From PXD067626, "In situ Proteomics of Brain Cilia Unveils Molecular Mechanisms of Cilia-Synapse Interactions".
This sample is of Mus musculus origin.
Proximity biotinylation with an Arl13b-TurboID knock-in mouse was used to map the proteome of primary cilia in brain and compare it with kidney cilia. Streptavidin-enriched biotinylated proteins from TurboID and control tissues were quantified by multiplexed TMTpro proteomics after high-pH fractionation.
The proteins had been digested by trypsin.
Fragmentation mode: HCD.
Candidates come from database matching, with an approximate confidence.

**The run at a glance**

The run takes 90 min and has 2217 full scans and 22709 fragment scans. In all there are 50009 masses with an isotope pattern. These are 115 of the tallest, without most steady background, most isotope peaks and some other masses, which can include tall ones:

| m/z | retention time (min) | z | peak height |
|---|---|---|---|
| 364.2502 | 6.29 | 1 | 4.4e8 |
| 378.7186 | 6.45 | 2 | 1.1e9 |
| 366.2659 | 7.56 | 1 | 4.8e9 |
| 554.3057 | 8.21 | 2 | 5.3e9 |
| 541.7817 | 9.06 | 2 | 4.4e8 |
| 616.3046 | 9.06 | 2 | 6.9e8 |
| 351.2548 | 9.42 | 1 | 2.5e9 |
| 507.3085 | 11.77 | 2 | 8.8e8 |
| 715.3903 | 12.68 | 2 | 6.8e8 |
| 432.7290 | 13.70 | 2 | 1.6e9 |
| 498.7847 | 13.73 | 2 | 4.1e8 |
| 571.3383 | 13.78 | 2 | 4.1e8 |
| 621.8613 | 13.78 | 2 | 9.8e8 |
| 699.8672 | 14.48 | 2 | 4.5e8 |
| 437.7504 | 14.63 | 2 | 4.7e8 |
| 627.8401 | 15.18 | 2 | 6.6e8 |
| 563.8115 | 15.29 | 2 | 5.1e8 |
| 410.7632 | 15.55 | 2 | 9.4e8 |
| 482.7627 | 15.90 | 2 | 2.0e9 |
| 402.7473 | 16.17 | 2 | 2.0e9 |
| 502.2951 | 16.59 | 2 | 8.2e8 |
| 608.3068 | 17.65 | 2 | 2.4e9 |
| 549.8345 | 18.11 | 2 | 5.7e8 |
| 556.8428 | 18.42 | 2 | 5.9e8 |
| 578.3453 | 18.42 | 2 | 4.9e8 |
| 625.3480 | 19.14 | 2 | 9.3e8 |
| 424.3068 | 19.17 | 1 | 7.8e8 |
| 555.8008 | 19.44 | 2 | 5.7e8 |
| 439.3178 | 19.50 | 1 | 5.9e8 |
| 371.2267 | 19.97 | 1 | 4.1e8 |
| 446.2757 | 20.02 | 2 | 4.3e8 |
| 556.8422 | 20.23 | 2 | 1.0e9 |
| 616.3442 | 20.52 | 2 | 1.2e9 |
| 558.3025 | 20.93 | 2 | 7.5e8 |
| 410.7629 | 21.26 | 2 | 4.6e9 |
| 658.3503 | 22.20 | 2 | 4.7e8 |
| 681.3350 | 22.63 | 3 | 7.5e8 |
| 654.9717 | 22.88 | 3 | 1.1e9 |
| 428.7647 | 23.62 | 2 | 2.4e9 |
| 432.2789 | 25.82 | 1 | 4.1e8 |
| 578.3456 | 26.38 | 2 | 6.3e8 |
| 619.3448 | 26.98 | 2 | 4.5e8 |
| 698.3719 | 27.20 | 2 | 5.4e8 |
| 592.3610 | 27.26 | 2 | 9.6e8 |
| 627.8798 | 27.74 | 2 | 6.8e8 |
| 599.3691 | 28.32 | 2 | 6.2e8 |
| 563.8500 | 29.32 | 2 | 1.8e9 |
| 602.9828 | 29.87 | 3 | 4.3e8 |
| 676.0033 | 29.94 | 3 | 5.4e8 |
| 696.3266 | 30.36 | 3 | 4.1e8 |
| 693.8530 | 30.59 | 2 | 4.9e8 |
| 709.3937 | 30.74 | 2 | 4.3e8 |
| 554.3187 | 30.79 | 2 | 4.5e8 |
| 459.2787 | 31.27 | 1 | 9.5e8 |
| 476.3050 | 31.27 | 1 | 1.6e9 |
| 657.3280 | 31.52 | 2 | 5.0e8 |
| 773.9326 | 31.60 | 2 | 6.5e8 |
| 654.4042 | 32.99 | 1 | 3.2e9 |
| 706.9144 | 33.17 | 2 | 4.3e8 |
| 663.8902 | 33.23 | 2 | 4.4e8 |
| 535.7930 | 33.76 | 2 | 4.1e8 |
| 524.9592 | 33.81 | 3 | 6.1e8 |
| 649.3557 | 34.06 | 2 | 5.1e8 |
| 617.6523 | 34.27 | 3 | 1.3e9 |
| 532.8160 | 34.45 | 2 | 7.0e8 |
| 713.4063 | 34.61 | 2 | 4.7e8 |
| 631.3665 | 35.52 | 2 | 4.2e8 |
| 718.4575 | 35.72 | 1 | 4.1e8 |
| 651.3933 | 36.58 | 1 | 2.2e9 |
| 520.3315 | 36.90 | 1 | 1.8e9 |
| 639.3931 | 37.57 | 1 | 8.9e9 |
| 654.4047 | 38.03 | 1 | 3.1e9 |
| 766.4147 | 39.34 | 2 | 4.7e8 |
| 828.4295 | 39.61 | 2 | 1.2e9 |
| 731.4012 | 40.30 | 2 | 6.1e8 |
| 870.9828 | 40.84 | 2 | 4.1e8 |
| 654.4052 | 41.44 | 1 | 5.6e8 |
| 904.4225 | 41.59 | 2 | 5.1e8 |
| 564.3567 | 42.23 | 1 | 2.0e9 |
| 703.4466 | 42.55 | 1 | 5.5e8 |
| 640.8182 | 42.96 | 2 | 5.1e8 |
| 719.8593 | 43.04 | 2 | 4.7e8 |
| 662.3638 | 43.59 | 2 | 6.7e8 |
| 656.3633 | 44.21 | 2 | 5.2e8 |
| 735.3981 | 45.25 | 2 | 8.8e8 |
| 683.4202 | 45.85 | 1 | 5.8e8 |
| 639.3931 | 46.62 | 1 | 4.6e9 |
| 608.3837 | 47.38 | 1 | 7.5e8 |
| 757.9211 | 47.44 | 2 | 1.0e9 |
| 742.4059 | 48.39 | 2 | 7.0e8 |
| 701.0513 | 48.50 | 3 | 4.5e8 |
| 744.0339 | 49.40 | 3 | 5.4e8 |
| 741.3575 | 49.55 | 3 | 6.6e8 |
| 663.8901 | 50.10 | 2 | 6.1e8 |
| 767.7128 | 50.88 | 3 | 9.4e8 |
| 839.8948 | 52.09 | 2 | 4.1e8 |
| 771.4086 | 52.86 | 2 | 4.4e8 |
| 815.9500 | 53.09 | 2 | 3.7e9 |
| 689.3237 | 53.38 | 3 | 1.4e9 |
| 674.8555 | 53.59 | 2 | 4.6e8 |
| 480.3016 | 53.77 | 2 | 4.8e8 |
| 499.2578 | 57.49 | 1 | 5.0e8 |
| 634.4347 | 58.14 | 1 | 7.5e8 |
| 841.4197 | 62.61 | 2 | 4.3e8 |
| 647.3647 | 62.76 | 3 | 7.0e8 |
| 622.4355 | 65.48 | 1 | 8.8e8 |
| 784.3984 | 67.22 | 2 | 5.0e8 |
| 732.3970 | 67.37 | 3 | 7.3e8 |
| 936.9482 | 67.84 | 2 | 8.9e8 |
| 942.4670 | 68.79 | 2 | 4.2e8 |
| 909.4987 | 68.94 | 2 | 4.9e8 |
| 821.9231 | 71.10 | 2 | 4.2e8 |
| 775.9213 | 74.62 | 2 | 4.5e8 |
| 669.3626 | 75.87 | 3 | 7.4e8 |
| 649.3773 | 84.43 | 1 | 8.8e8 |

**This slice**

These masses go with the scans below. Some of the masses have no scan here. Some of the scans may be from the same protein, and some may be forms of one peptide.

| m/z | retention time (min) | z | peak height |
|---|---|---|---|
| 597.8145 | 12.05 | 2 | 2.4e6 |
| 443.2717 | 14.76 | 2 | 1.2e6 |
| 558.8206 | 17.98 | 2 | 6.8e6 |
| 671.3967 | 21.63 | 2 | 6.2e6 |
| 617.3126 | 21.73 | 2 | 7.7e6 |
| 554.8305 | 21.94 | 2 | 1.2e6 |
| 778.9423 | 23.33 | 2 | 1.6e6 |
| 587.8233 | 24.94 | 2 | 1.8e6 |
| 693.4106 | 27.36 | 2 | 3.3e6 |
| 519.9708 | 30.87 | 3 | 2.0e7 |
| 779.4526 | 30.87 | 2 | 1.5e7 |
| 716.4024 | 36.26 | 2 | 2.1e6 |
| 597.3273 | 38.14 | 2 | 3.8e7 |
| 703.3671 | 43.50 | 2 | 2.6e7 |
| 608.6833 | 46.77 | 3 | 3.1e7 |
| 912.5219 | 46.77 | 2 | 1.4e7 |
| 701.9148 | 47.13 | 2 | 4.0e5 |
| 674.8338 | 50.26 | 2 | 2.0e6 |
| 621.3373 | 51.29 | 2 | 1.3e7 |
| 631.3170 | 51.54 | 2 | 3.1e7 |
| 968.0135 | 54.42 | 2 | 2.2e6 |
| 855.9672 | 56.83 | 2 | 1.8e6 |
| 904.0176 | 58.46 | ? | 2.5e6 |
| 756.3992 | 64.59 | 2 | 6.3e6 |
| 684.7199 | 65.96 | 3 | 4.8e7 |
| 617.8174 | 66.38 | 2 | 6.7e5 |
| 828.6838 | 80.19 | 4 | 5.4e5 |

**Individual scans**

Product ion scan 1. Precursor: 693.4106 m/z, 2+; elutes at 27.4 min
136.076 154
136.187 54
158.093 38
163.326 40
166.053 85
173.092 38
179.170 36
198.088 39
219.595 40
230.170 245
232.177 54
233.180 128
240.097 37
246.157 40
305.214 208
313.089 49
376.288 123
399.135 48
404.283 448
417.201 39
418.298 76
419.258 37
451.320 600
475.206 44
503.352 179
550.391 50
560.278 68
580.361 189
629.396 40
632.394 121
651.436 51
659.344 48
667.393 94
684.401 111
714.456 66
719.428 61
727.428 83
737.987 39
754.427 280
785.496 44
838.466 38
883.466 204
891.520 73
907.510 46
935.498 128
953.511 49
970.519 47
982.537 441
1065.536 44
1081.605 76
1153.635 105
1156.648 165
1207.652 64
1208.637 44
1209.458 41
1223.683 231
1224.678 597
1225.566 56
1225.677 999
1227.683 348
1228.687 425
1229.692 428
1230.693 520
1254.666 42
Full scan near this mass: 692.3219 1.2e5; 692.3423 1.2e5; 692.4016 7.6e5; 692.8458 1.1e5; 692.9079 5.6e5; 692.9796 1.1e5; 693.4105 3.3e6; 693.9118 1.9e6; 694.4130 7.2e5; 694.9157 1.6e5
Matched peaks:
ion	m/z
y1 +K[+304.2071]	451.32
y2 +E	580.36
y3 +S	667.39
y4 +S	754.43
y5 +E	883.47
y6 +V	982.54
b1 +[+304.2071]-V	404.28
b2 +V	503.35
b3 +E	632.39
b4 +S	719.43
b6 +SE	935.50
a1	376.29
a6	907.51
prec-18^2	684.40
whole tag	305.21
Best candidate: [+304.2071]-VVESSEK[+304.2071], probability 99%

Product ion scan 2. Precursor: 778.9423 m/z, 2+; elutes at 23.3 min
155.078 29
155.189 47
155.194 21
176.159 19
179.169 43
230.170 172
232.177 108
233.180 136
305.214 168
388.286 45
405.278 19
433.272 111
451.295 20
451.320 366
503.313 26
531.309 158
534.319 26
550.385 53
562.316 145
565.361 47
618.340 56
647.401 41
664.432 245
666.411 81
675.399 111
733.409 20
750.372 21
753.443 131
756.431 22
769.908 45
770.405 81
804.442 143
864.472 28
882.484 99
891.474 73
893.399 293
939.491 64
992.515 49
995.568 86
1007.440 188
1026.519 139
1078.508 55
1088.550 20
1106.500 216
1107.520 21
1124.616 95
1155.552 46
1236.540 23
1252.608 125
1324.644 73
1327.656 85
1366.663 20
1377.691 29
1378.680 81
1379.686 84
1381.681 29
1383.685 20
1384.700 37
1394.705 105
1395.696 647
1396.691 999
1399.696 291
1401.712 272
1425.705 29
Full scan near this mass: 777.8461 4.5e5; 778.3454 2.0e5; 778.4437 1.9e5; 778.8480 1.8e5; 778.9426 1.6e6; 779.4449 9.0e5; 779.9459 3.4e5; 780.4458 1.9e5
Matched peaks:
ion	m/z
y1 +K[+304.2071]	451.32
y2 +N	565.36
y3 +T	666.41
y4 +S	753.44
y5 +E	882.48
y6 +I	995.57
y7 +E	1124.62
b1 +[+304.2071]-Q	433.27
b2 +E	562.32
b3 +I	675.40
b4 +E	804.44
b5 +S	891.47
b6 +T	992.52
y5-18	864.47
b7-18	1088.55
a1	405.28
a2	534.32
a3	647.40
whole tag	305.21
Best candidate: [+304.2071]-QEIESTNK[+304.2071], probability 99%

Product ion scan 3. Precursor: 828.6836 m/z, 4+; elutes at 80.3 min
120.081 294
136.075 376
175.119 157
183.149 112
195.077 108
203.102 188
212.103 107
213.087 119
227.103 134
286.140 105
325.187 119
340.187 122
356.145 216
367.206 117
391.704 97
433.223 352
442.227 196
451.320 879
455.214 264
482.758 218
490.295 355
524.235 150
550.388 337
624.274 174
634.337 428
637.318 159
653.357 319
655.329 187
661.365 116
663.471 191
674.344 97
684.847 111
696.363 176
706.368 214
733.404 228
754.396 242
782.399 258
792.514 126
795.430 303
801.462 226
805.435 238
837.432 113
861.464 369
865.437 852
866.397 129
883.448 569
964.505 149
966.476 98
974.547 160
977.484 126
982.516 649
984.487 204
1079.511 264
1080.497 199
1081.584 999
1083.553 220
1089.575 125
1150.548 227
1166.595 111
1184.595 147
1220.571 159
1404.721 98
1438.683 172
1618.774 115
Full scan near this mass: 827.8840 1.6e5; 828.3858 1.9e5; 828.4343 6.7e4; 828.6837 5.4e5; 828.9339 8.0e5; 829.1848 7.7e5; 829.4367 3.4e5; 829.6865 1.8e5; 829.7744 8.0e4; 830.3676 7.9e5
Matched peaks:
ion	m/z
y1 +K[+304.2071]	451.32
y2 +V	550.39
y3 +L	663.47
y4 +E	792.51
b4	706.37
b5 +V	805.44
b7 +GD	977.48
b10 +EGG	1220.57
b12 +FA	1438.68
immonium F	120.08
Best candidate: [+304.2071]-DATNVGDEGGFAPNILEN[+0.9840]SEALELVK[+304.2071], probability 45% / [+304.2071]-DATNVGDEGGFAPN[+0.9840]ILENSEALELVK[+304.2071], probability 35% / other, probability 20%
The fragments leave the site open.

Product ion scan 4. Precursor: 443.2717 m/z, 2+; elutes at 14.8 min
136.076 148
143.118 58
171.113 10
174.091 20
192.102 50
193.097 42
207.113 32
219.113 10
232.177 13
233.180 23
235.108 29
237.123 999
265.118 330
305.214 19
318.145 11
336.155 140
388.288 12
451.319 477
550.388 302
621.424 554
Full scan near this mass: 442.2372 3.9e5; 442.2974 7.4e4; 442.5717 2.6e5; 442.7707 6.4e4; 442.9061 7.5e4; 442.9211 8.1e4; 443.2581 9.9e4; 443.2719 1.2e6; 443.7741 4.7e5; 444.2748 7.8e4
Matched peaks: no assignments
Best candidate: none found

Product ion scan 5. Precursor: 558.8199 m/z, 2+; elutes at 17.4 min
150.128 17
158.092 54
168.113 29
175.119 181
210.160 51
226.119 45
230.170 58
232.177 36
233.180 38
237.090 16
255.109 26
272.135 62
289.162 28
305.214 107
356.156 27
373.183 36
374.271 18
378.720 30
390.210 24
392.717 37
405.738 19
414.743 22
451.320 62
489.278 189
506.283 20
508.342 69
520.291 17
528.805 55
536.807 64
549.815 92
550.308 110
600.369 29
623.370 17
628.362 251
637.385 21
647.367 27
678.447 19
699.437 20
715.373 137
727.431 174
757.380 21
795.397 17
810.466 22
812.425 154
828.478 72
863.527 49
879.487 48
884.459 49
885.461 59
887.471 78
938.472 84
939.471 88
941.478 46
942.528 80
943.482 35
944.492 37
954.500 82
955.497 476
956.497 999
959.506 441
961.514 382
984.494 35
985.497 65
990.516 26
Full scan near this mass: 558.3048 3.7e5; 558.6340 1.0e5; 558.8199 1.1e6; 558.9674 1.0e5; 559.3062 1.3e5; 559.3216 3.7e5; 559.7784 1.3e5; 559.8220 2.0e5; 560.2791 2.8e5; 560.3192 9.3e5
Matched peaks:
ion	m/z
y1 +R	175.12
y2 +N	289.16
y3 +T	390.21
y4 +V	489.28
y6 +PE	715.37
b3 +[+304.2071]-PPE	628.36
b4 +V	727.43
b5 +T	828.48
b6 +N	942.53
y1-17	158.09
y2-17	272.14
y3-17	373.18
b5-18	810.47
a1	374.27
a3	600.37
a4	699.44
prec-18^2	549.82
prec-17^2	550.31
whole tag	305.21
Best candidate: [+304.2071]-PPEVTNR, probability 98%

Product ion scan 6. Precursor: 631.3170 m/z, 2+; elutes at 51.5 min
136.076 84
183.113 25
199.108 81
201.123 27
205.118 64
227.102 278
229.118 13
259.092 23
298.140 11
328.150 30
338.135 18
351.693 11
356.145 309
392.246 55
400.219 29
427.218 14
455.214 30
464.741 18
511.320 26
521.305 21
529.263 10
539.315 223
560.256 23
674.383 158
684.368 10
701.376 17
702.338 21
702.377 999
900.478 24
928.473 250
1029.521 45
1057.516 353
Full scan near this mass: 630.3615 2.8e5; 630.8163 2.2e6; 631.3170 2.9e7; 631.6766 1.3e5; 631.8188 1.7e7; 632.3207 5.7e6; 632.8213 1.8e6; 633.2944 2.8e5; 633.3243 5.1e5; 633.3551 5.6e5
Matched peaks:
ion	m/z
y2 +VS	205.12
y5 +PEE	560.26
b1 +[+304.2071]-S	392.25
b2 +F	539.32
b3 +Y	702.38
b5 +PE	928.47
b6 +E	1057.52
b2-18	521.31
b3-18	684.37
a2	511.32
a3	674.38
a5	900.48
a6	1029.52
int PE-28	199.11
int EV-28	201.12
int PE	227.10
int EV	229.12
int EE	259.09
int PEE-18	338.14
int PEE	356.15
int PEEV	455.21
immonium Y	136.08
Best candidate: [+304.2071]-SFYPEEVS, probability 98%

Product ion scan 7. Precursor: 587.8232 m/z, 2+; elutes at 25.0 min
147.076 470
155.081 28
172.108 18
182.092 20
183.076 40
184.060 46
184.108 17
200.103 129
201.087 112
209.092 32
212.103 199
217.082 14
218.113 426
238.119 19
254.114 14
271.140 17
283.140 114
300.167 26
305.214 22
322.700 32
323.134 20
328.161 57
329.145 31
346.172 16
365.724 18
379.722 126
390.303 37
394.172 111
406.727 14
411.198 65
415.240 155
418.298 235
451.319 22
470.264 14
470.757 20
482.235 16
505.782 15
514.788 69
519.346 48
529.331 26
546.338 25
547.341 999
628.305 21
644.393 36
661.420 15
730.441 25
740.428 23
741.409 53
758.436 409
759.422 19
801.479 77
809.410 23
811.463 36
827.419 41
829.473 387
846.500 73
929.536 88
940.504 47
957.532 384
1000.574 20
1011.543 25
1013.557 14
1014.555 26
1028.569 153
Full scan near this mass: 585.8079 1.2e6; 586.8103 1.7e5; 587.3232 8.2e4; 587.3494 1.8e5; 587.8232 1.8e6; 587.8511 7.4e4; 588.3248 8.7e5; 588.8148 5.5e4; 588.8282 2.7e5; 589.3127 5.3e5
Matched peaks:
ion	m/z
y1 +Q	147.08
y2 +A	218.11
y3 +Q	346.17
y6 +PNA	628.31
b1 +[+304.2071]-L	418.30
b2 +E	547.34
b3 +P	644.39
b4 +N	758.44
b5 +A	829.47
b6 +Q	957.53
b7 +A	1028.57
y2-18	200.10
y2-17	201.09
y3-18	328.16
y3-17	329.15
b2-18	529.33
b4-18	740.43
b4-17	741.41
b5-18	811.46
b6-17	940.50
b7-17	1011.54
a1	390.30
a2	519.35
a4	730.44
a5	801.48
a6	929.54
a7	1000.57
int PN-28	184.11
int PN	212.10
int AQA	271.14
int PNA	283.14
int PNAQ	411.20
int PNAQA	482.24
whole tag	305.21
Best candidate: [+304.2071]-LEPNAQAQ, probability 99%

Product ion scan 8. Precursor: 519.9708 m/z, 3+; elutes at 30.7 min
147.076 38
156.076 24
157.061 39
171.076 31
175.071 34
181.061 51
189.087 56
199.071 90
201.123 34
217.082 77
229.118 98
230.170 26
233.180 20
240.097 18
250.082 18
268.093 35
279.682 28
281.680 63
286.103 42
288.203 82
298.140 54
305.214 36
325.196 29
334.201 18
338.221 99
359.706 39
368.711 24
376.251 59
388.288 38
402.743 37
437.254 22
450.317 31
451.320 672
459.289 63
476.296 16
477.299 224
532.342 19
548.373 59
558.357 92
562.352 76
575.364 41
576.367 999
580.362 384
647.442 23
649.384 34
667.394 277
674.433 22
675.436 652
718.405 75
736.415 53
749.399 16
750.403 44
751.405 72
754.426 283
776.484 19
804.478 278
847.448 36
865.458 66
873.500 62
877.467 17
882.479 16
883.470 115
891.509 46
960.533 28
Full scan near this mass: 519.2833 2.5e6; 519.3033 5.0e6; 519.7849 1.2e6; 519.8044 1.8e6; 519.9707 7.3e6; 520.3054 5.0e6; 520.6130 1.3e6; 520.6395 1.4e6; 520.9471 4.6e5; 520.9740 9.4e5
Compared with scan 1, the neutral mass is about 172.08 Da heavier. The peaks in common include that scan's y1, y2, y3, y4 and y5. Moved by the same mass: scan 1's b1 to 576.37 (b3 here), b2 to 675.44 (b4 here), b3 to 804.48 (b5 here), b4 to 891.51 (b6 here).
Matched peaks:
ion	m/z
y1 +K[+304.2071]	451.32
y2 +E	580.36
y3 +S	667.39
y3^2	334.20
y4 +S	754.43
y5 +E	883.47
b1 +[+304.2071]-A	376.25
b2 +T	477.30
b3 +V	576.37
b4 +V	675.44
b5 +E	804.48
b6 +S	891.51
y2-18	562.35
y2-18^2	281.68
y3-18	649.38
y3-18^2	325.20
y4-18	736.42
y4-18^2	368.71
y5-18	865.46
b2-18	459.29
b3-18	558.36
b6-18	873.50
b7-18	960.53
a3	548.37
a4	647.44
a5	776.48
int SS-28	147.08
int SS-18	157.06
int SS	175.07
int ES-28	189.09
int ES-18	199.07
int TV	201.12
int ES	217.08
int VE	229.12
whole tag	305.21
Best candidate: [+304.2071]-ATVVESSEK[+304.2071], probability 99%

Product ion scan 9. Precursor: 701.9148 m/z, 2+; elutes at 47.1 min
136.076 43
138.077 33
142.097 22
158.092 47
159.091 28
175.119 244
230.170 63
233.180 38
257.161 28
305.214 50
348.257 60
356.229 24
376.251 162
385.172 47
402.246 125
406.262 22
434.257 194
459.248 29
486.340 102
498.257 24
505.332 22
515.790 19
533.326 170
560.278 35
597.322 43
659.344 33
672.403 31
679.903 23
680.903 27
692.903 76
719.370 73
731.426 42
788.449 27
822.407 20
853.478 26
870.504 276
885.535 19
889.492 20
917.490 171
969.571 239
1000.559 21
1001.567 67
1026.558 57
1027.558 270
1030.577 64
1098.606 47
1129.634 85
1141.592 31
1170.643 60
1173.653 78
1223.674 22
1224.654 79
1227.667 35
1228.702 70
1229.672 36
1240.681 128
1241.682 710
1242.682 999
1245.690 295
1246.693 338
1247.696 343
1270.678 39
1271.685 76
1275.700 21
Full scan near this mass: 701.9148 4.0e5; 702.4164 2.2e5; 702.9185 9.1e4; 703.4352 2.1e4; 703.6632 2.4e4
Matched peaks:
ion	m/z
y1 +R	175.12
y4 +IVV	486.34
y6 +GE	672.40
y8 +PT	870.50
y9 +V	969.57
b1 +[+304.2071]-E	434.26
b2 +V	533.33
b4 +PT	731.43
b5 +G	788.45
b6 +E	917.49
b7 +I	1030.58
b8 +V	1129.63
b9 +V	1228.70
y1-17	158.09
y2-17	257.16
y3-17	356.23
y8-17	853.48
a1	406.26
a2	505.33
a6	889.49
prec-18^2	692.90
int PTGE	385.17
int PTGEI	498.26
int PTGEIV	597.32
whole tag	305.21
Best candidate: [+304.2071]-EVPTGEIVVR, probability 99%

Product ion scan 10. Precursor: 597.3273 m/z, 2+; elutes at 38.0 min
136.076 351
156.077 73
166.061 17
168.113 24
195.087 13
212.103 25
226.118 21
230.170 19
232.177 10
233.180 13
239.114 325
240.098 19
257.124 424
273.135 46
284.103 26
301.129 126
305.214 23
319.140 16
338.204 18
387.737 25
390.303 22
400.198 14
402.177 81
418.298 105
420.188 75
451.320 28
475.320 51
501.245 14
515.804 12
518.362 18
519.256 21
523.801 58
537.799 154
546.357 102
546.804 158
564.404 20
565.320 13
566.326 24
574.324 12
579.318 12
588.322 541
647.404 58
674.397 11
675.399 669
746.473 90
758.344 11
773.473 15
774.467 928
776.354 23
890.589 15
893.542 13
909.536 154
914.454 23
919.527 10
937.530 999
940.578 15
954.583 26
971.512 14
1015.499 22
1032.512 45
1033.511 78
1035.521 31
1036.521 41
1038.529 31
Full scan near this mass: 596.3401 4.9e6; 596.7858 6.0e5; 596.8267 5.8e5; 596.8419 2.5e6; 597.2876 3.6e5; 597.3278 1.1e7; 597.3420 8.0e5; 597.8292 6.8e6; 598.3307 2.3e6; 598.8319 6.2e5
Matched peaks:
ion	m/z
y2 +HT	257.12
y3 +Y	420.19
y4 +V	519.26
y7 +GAE	776.35
b1 +[+304.2071]-L	418.30
b2 +G	475.32
b3 +A	546.36
b4 +E	675.40
b5 +V	774.47
b6 +Y	937.53
b7^2 +H	537.80
y2-18	239.11
y3-18	402.18
y4-18	501.25
y7-18	758.34
b6-18	919.53
a1	390.30
a3	518.36
a4	647.40
a5	746.47
a6	909.54
prec-18^2	588.32
int YH-28	273.14
int YH	301.13
int VYH	400.20
immonium Y	136.08
whole tag	305.21
Best candidate: [+304.2071]-LGAEVYHT, probability 99%

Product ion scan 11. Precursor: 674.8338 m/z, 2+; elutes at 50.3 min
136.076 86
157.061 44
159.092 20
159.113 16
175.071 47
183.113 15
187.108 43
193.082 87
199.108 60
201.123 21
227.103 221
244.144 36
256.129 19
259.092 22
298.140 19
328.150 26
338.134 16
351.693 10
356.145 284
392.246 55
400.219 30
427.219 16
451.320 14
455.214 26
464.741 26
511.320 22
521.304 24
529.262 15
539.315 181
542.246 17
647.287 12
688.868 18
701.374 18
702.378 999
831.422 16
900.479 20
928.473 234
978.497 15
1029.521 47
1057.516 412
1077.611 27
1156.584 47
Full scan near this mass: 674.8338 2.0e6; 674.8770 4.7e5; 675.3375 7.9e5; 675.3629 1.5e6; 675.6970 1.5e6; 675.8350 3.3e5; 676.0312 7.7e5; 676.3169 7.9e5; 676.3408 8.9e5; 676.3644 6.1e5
Relative to scan 6, this peptide measures about 87.03 Da heavier. Recurring here: that scan's b1, b2, b3, b5 and b6. Moved by the same mass: that scan's y5 to 647.29 (y6 here).
Matched peaks:
ion	m/z
y2 +SS	193.08
y6	647.29
b1 +[+304.2071]-S	392.25
b2 +F	539.32
b3 +Y	702.38
b5 +PE	928.47
b6 +E	1057.52
b7 +V	1156.58
y2-18	175.07
b2-18	521.30
a2	511.32
a5	900.48
a6	1029.52
int VS-28	159.11
int VS	187.11
int PE-28	199.11
int PE	227.10
int EE	259.09
int PEE-18	338.13
int PEE	356.15
int PEEV	455.21
int PEEVS	542.25
immonium Y	136.08
Best candidate: [+304.2071]-SFYPEEVSS, probability 99%

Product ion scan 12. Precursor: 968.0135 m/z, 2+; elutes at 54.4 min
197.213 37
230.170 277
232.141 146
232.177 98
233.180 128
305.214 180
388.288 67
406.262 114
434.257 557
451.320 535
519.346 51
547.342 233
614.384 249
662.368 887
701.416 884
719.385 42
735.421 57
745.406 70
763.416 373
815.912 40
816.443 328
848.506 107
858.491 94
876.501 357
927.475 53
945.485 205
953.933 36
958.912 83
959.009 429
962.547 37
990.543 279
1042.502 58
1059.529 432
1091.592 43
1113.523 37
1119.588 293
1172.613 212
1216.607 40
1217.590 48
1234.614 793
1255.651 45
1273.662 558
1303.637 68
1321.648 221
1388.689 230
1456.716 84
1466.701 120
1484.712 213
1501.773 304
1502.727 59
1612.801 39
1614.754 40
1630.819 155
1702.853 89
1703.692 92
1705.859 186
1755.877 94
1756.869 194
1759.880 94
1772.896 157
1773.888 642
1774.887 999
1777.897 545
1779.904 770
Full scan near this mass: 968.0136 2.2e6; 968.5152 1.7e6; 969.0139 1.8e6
Matched peaks:
ion	m/z
y1 +K[+304.2071]	451.32
y2 +Y	614.38
y3 +S	701.42
y4 +D	816.44
y5 +E	945.49
y6 +N	1059.53
y7 +L	1172.61
y8 +T	1273.66
y9 +D	1388.69
y10 +L	1501.77
b1 +[+304.2071]-E	434.26
b2 +L	547.34
b3 +D	662.37
b4 +T	763.42
b5 +L	876.50
b6 +N	990.54
b7 +E	1119.59
b8 +D	1234.61
b9 +S	1321.65
b10 +Y	1484.71
y5-18	927.48
y6-17	1042.50
y8-18	1255.65
b4-18	745.41
b5-18	858.49
b8-18	1216.61
b8-17	1217.59
b9-18	1303.64
b10-18	1466.70
a1	406.26
a2	519.35
a4	735.42
a5	848.51
a6	962.55
a7	1091.59
a10	1456.72
prec-18^2	959.01
whole tag	305.21
Best candidate: [+304.2071]-ELDTLNEDSYK[+304.2071], probability 99%

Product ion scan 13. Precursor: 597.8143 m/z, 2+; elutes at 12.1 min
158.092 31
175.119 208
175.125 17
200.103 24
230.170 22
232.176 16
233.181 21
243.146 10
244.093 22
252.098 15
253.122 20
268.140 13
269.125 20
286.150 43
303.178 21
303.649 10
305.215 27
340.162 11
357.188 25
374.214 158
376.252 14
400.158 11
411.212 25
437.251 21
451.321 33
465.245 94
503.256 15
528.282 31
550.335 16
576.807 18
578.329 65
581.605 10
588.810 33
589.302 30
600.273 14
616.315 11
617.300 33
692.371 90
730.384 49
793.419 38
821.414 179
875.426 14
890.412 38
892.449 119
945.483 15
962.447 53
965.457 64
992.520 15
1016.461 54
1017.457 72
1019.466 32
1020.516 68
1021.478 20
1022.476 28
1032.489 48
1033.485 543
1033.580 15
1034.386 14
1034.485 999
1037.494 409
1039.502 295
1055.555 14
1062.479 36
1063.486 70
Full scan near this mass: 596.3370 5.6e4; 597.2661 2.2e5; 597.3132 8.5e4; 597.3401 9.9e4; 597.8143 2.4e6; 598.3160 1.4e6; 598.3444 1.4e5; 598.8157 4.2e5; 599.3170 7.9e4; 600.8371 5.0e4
Matched peaks:
ion	m/z
y1 +R	175.12
y2 +Q	303.18
y3 +A	374.21
y4 +E	503.26
y5 +N	617.30
y6 +I	730.38
b1 +[+304.2071]-C[+57.0215]	465.25
b2 +I	578.33
b3 +N	692.37
b4 +E	821.41
b5 +A	892.45
b6 +Q	1020.52
y1-17	158.09
y2-17	286.15
y3-17	357.19
y5-17	600.27
b5-17	875.43
a1	437.25
a2	550.34
a4	793.42
a6	992.52
prec-18^2	588.81
prec-17^2	589.30
whole tag	305.22
Best candidate: [+304.2071]-C[+57.0215]INEAQR, probability 99%

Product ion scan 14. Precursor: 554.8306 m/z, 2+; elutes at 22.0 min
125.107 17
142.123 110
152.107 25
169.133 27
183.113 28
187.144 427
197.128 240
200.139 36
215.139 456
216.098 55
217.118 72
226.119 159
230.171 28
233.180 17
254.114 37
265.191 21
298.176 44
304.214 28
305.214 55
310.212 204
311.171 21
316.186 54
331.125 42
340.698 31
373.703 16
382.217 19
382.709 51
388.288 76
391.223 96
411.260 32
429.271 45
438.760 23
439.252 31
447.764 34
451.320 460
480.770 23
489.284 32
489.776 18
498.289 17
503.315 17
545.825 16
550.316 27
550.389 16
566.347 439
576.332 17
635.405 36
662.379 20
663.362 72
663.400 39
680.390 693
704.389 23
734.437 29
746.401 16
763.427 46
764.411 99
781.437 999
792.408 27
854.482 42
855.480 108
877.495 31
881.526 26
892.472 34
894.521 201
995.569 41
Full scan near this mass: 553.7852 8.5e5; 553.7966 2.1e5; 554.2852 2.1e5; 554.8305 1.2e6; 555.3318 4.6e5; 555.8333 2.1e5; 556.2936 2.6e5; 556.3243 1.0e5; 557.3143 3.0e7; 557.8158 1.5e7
Matched peaks:
ion	m/z
y1 +K[+304.2071]	451.32
y2 +D	566.35
y3 +N	680.39
y4 +T	781.44
y4^2	391.22
y5 +I	894.52
y5^2	447.76
y6 +T	995.57
y6^2	498.29
b2 +IT	215.14
b4 +IT	429.27
y3-18	662.38
y3-17	663.36
y4-18	763.43
y4-17	764.41
y4-18^2	382.22
y4-17^2	382.71
y5-17	877.50
y5-18^2	438.76
y5-17^2	439.25
y6-18^2	489.28
y6-17^2	489.78
b2-18	197.13
b3-18	310.21
b4-18	411.26
a2	187.14
prec-18^2	545.83
int TN	216.10
int TIT-18	298.18
int TIT	316.19
int TND	331.13
whole tag	305.21
Best candidate: ITITNDK[+304.2071], probability 99%

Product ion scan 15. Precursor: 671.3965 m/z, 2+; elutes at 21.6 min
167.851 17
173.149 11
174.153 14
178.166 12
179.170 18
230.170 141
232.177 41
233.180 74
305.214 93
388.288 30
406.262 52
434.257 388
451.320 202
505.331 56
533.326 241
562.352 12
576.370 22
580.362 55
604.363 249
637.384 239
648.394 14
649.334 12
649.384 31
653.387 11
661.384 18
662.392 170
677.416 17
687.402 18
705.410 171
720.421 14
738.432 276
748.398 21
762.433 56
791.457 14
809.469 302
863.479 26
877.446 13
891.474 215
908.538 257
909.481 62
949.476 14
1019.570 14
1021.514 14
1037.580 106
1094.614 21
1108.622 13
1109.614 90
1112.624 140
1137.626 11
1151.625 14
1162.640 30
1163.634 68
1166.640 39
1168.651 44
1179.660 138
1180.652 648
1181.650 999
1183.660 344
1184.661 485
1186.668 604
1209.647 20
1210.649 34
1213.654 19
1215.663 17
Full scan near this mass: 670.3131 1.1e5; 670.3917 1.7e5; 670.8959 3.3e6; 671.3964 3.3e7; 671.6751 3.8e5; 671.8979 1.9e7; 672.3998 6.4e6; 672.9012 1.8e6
Matched peaks:
ion	m/z
y1 +K[+304.2071]	451.32
y2 +E	580.36
y3 +G	637.38
y4 +T	738.43
y5 +A	809.47
y6 +V	908.54
b1 +[+304.2071]-E	434.26
b2 +V	533.33
b3 +A	604.36
b4 +T	705.41
b5 +G	762.43
b6 +E	891.47
y2-18	562.35
y4-18	720.42
y5-18	791.46
b4-18	687.40
a1	406.26
a2	505.33
a3	576.37
a4	677.42
a6	863.48
prec-18^2	662.39
whole tag	305.21
Best candidate: [+304.2071]-EVATGEK[+304.2071], probability 99%

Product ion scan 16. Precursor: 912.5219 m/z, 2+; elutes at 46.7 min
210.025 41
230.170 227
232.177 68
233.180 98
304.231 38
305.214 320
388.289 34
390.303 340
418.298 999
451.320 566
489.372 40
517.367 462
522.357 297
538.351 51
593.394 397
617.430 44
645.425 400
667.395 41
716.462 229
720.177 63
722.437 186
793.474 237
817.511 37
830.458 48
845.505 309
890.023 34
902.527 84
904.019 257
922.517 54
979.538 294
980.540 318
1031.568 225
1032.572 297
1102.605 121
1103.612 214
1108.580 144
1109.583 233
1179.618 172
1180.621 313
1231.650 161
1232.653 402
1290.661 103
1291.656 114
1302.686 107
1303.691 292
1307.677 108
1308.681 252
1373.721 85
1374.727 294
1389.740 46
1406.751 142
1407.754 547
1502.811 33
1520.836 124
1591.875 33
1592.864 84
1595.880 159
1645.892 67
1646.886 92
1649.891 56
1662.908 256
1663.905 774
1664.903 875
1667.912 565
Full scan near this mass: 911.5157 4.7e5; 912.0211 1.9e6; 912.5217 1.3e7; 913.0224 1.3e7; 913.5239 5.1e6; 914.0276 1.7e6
Matched peaks:
ion	m/z
y1 +K[+304.2071]	451.32
y2 +A	522.36
y3 +A	593.39
y4 +E	722.44
y5 +A	793.47
y6 +E	922.52
y7 +G	979.54
y8 +E	1108.58
y9 +A	1179.62
y10 +Q	1307.68
y11 +V	1406.75
b1 +[+304.2071]-I	418.30
b2 +V	517.37
b3 +Q	645.43
b4 +A	716.46
b5 +E	845.51
b6 +G	902.53
b7 +E	1031.57
b8 +A	1102.61
b9 +E	1231.65
b10 +A	1302.69
b11 +A	1373.72
a1	390.30
a2	489.37
a3	617.43
a5	817.51
whole tag	305.21
y7 isotope	980.54
Best candidate: [+304.2071]-IVQAEGEAEAAK[+304.2071], probability 99%

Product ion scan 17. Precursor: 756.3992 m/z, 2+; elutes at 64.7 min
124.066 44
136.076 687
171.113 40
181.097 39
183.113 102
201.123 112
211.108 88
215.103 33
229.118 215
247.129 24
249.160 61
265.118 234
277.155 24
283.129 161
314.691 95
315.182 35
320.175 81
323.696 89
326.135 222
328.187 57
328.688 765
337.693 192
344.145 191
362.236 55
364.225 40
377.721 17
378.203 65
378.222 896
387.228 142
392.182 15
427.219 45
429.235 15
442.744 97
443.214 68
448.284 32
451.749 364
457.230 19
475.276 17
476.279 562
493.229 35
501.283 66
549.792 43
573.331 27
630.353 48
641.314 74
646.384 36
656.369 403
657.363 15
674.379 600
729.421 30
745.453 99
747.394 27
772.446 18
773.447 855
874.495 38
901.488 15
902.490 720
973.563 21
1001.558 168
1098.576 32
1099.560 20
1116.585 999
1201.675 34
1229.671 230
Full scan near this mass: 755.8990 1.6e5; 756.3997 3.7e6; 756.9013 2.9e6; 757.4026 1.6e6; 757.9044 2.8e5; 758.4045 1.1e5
Matched peaks:
ion	m/z
y2 +YT	283.13
b1 +[+304.2071]-G	362.24
b2 +N	476.28
b3 +P	573.33
b4 +T	674.38
b5 +V	773.45
b6 +E	902.49
b7 +V	1001.56
b8 +D	1116.59
b9 +L	1229.67
y2-18	265.12
y3-18	378.20
y4-18	493.23
b4-18	656.37
b8-18	1098.58
b8-17	1099.56
a2	448.28
a4	646.38
a5	745.45
a6	874.50
a7	973.56
a9	1201.68
prec-18^2	747.39
int TV-18	183.11
int TV	201.12
int VE-18	211.11
int VD	215.10
int VE	229.12
int LY-28	249.16
int LY	277.16
int EVD-18	326.14
int VEV	328.19
int EVD	344.15
int DLY	392.18
int PTVE	427.22
int TVEV	429.24
int VEVD	443.21
int EVDL	457.23
int PTVEVD	641.31
immonium Y	136.08
Best candidate: [+304.2071]-GNPTVEVDLYT, probability 99%

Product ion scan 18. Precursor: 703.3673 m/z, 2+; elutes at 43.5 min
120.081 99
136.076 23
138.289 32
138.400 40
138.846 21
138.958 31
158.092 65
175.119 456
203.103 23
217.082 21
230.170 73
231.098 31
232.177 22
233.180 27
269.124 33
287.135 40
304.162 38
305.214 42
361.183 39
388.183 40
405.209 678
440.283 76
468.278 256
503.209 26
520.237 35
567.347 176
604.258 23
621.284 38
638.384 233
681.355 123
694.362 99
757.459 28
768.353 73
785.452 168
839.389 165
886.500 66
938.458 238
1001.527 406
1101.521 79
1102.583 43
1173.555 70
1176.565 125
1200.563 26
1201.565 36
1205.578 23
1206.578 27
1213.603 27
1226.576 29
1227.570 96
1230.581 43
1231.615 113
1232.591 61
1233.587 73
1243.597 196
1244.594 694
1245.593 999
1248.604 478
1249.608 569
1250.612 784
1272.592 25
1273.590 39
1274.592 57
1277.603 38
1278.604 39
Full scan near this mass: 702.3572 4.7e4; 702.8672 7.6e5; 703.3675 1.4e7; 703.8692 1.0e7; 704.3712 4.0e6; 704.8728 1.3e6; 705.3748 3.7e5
Matched peaks:
ion	m/z
y1 +R	175.12
y2 +E	304.16
y3 +T	405.21
y4 +D	520.24
y5 +T	621.28
y6 +F	768.35
y7 +A	839.39
y8 +V	938.46
b1 +[+304.2071]-Y	468.28
b2 +V	567.35
b3 +A	638.38
b4 +F	785.45
b5 +T	886.50
b6 +D	1001.53
b7 +T	1102.58
b8 +E	1231.62
y1-17	158.09
y2-17	287.14
y3-17	388.18
y4-17	503.21
y5-17	604.26
b8-18	1213.60
a1	440.28
a4	757.46
prec-18^2	694.36
int TE-28	203.10
int TD	217.08
int TE	231.10
immonium F	120.08
immonium Y	136.08
whole tag	305.21
Best candidate: [+304.2071]-YVAFTDTER, probability 99%

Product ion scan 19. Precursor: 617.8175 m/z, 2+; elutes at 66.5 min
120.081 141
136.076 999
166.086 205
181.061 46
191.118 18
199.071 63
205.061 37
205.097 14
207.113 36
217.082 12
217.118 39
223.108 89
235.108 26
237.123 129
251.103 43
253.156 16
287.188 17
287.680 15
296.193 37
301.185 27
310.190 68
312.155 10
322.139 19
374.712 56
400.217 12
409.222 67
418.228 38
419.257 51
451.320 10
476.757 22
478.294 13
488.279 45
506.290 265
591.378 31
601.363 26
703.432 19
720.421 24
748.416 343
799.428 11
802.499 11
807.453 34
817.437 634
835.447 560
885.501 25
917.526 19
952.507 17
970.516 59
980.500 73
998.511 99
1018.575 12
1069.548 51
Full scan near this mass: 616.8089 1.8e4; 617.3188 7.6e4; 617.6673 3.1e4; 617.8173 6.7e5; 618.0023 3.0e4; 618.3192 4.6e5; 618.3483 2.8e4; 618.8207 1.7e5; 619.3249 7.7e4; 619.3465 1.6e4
Matched peaks:
ion	m/z
y1 +F	166.09
y2 +A	237.12
b1 +[+304.2071]-N	419.26
b2 +S	506.29
b4 +LE	748.42
b5 +S	835.45
b6 +Y	998.51
b7 +A	1069.55
b2-18	488.28
b3-18	601.36
b5-18	817.44
b6-18	980.50
a2	478.29
a3	591.38
a4	720.42
a5	807.45
a6	970.52
int ES-18	199.07
int YA-28	207.11
int ES	217.08
int SY-28	223.11
int YA	235.11
int SY	251.10
int SYA	322.14
immonium F	120.08
immonium Y	136.08
Best candidate: [+304.2071]-NSLESYAF, probability 99%

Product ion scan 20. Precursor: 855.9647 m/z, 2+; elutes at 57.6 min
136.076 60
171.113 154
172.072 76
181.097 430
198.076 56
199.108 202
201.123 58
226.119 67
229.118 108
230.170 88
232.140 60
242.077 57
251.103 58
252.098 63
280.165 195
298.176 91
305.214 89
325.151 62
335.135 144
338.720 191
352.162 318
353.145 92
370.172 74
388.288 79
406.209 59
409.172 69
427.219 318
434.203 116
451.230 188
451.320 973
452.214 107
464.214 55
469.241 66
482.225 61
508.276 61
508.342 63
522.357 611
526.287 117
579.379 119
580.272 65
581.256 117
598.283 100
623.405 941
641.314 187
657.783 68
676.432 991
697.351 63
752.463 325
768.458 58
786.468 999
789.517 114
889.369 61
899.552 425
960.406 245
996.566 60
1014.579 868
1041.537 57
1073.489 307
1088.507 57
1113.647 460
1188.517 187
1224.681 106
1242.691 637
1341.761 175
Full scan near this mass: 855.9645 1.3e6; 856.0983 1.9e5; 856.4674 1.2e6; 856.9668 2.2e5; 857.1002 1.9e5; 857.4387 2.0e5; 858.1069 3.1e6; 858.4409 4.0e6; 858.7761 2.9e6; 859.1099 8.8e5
Matched peaks:
ion	m/z
y1 +K[+304.2071]	451.32
y2 +A	522.36
y3 +T	623.41
y4 +Y	786.47
y5 +L	899.55
y6 +D	1014.58
y7 +V	1113.65
y8 +E	1242.69
y9 +V	1341.76
b2 +GN	172.07
b4 +PT	370.17
b5 +V	469.24
b6 +E	598.28
b7 +V	697.35
y4-18	768.46
y6-18	996.57
y8-18	1224.68
b3-17	252.10
b4-18	352.16
b4-17	353.15
b5-18	451.23
b5-17	452.21
b6-18	580.27
b6-17	581.26
int PT-28	171.11
int PT-18	181.10
int PT	199.11
int TV	201.12
int VE	229.12
int PTV-18	280.17
int PTV	298.18
int PTVE	427.22
int PTVEV	526.29
int PTVEVD	641.31
immonium Y	136.08
whole tag	305.21
Best candidate: GNPTVEVDLYTAK[+304.2071], probability 99%

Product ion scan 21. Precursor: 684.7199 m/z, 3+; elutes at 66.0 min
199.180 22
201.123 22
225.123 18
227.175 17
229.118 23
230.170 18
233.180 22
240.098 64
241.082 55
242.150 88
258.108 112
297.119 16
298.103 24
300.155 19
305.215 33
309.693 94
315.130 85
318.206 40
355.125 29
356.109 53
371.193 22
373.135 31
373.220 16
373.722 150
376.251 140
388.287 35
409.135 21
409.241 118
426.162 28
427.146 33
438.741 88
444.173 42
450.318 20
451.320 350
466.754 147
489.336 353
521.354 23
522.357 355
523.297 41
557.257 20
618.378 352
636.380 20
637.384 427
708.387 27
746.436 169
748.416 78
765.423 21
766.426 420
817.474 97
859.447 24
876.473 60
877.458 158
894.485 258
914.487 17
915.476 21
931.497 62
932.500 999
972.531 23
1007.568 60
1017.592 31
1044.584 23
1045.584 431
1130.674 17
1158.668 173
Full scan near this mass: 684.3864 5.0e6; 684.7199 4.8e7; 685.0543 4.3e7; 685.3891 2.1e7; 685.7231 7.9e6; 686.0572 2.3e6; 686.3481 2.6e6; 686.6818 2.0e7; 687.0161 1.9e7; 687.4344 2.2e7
Matched peaks:
ion	m/z
y1 +K[+304.2071]	451.32
y2 +A	522.36
y3 +D	637.38
y4 +E	766.43
y5 +Q	894.49
y6 +L	1007.57
b1 +[+304.2071]-A	376.25
b2 +I	489.34
b3 +E	618.38
b4 +Q	746.44
b5 +A	817.47
b6 +D	932.50
b7 +L	1045.58
b8 +L	1158.67
y4-18	748.42
y5-18	876.47
y5-17	877.46
y5-18^2	438.74
b6-18	914.49
b6-17	915.48
a7	1017.59
a8	1130.67
int LL-28	199.18
int DL-28	201.12
int LL	227.18
int DL	229.12
int EQ-18	240.10
int LQ	242.15
int EQ	258.11
int ADL	300.16
int QAD	315.13
int QED-18	355.13
int IEQ	371.19
int QED	373.14
int EQAD	444.17
whole tag	305.22
Best candidate: [+304.2071]-AIEQADLLQEDAK[+304.2071], probability 99%

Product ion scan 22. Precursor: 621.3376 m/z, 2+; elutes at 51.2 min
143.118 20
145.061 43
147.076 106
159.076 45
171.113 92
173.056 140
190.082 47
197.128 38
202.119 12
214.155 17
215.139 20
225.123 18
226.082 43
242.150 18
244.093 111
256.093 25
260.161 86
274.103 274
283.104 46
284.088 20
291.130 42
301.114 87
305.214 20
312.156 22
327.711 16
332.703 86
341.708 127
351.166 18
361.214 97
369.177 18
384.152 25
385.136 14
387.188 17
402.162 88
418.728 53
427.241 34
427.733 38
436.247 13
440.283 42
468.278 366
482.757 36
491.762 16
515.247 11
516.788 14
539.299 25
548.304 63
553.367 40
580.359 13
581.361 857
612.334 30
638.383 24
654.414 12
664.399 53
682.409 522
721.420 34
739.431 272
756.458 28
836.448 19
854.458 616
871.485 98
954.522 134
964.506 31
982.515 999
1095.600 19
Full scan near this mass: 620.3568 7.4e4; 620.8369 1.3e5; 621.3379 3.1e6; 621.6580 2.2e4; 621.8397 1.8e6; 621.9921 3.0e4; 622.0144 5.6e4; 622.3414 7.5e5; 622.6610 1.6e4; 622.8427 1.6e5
Matched peaks:
ion	m/z
y2 +GA	147.08
y3 +L	260.16
b1 +[+304.2071]-Y	468.28
b2 +I	581.36
b3 +T	682.41
b4 +G	739.43
b5 +D	854.46
b6 +Q	982.52
b7 +L	1095.60
y3-18	242.15
b3-18	664.40
b4-18	721.42
b5-18	836.45
b6-18	964.51
a1	440.28
a2	553.37
a3	654.41
a6	954.52
prec-18^2	612.33
int LG-28	143.12
int GD-28	145.06
int TG	159.08
int LG	171.11
int GD	173.06
int IT-18	197.13
int IT	215.14
int DQ	244.09
int TGD-18	256.09
int TGD	274.10
int GDQ	301.11
int ITGD	387.19
int TGDQ	402.16
whole tag	305.21
Best candidate: [+304.2071]-YITGDQLGA, probability 99%

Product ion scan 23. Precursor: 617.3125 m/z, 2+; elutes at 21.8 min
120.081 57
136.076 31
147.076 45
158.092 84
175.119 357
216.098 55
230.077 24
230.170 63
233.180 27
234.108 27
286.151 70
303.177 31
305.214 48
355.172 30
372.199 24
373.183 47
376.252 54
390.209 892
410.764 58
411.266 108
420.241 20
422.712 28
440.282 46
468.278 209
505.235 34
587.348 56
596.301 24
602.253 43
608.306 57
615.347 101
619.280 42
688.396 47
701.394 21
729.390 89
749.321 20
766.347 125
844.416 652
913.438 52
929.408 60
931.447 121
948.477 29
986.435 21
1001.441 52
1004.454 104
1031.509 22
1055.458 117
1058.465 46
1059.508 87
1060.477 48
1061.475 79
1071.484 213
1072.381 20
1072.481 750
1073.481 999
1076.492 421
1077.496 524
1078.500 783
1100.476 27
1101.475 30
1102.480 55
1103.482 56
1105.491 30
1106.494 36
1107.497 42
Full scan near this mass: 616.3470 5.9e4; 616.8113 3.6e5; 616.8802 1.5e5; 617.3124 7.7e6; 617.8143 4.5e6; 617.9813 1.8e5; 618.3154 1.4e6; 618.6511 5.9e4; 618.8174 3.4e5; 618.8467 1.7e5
Matched peaks:
ion	m/z
y1 +R	175.12
y2 +Q	303.18
y3 +S	390.21
y4 +D	505.24
y5 +N	619.28
y6 +F	766.35
b1 +[+304.2071]-Y	468.28
b2 +F	615.35
b3 +N	729.39
b4 +D	844.42
b5 +S	931.45
b6 +Q	1059.51
y1-17	158.09
y2-17	286.15
y3-18	372.20
y3-17	373.18
y5-17	602.25
y6-17	749.32
b5-18	913.44
a1	440.28
a2	587.35
a3	701.39
a6	1031.51
prec-18^2	608.31
immonium F	120.08
immonium Y	136.08
whole tag	305.21
Best candidate: [+304.2071]-YFNDSQR, probability 99%

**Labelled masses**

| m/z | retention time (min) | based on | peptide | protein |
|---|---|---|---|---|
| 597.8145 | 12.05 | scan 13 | [+304.2071]-C[+57.0215]INEAQR | Cope |
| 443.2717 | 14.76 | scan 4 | not assigned | - |
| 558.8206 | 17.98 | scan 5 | [+304.2071]-PPEVTNR | Cope |
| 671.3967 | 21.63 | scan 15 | [+304.2071]-EVATGEK[+304.2071] | Ywhag |
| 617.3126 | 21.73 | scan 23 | [+304.2071]-YFNDSQR | Hspa8 (or a close relative) |
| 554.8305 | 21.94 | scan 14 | ITITNDK[+304.2071] | Hspa8 (or a close relative) |
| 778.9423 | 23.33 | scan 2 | [+304.2071]-QEIESTNK[+304.2071] | Itsn1 |
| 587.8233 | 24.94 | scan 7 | [+304.2071]-LEPNAQAQ | Ap2a1 |
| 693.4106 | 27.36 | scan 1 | [+304.2071]-VVESSEK[+304.2071] | Ywhag |
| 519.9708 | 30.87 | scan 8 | [+304.2071]-ATVVESSEK[+304.2071] | Ywhag |
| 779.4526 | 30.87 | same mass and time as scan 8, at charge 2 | [+304.2071]-ATVVESSEK[+304.2071] | Ywhag |
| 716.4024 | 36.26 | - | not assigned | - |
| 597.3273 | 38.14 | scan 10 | [+304.2071]-LGAEVYHT | Eno2 |
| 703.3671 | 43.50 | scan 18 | [+304.2071]-YVAFTDTER | Hspa8 (or a close relative) |
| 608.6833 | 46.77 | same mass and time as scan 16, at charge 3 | [+304.2071]-IVQAEGEAEAAK[+304.2071] | Phb2 |
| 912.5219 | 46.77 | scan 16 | [+304.2071]-IVQAEGEAEAAK[+304.2071] | Phb2 |
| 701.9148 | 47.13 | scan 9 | [+304.2071]-EVPTGEIVVR | Itsn1 |
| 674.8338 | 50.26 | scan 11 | [+304.2071]-SFYPEEVSS | Hspa8 |
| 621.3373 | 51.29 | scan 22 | [+304.2071]-YITGDQLGA | Eno2 |
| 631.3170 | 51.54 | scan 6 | [+304.2071]-SFYPEEVS | Hspa8 |
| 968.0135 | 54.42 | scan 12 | [+304.2071]-ELDTLNEDSYK[+304.2071] | Ywhag (or a close relative) |
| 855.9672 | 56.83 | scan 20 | GNPTVEVDLYTAK[+304.2071] | Eno2 (or a close relative) |
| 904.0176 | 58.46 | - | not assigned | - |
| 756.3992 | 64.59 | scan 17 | [+304.2071]-GNPTVEVDLYT | Eno2 (or a close relative) |
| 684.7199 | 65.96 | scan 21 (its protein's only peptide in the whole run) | [+304.2071]-AIEQADLLQEDAK[+304.2071] | Ap1s2 (rests on one peptide) |
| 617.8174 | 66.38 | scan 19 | [+304.2071]-NSLESYAF | Hspa8 |
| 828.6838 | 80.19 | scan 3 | [+304.2071]-DATNVGDEGGFAPNILEN[+0.9840]SEALELVK[+304.2071] (only a guess) | Eno2, if the peptide is right |

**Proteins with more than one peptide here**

- Scans 1, 8, 12 and 15: 4 peptides of 14-3-3 protein gamma (Ywhag, P61982). These scans cover residues 136-142, 144-152 and 207-217 of its 247 residues. 1 of the peptides could also come from a close relative.
- Scans 2 and 9: 2 peptides of Intersectin-1 (Itsn1, Q9Z0R4). These scans cover residues 507-514 and 1696-1705 of its 1714 residues.
- Scans 5 and 13: 2 peptides of Coatomer subunit epsilon (Cope, O89079). These scans cover residues 34-40 and 266-272 of its 308 residues.
- Scans 6, 11, 14, 18, 19 and 23: 6 peptides of Heat shock cognate 71 kDa protein (Hspa8, P63017). These scans cover residues 41-49, 113-121, 149-155, 501-507 and 540-547 of its 646 residues. 3 of the peptides could also come from a close relative.
- Scans 10, 17, 20 and 22: 4 peptides of Gamma-enolase (Eno2, P17183). These scans cover residues 16-28, 184-191 and 270-278 of its 434 residues. 2 of the peptides could also come from a close relative. Scan 3 may belong here too.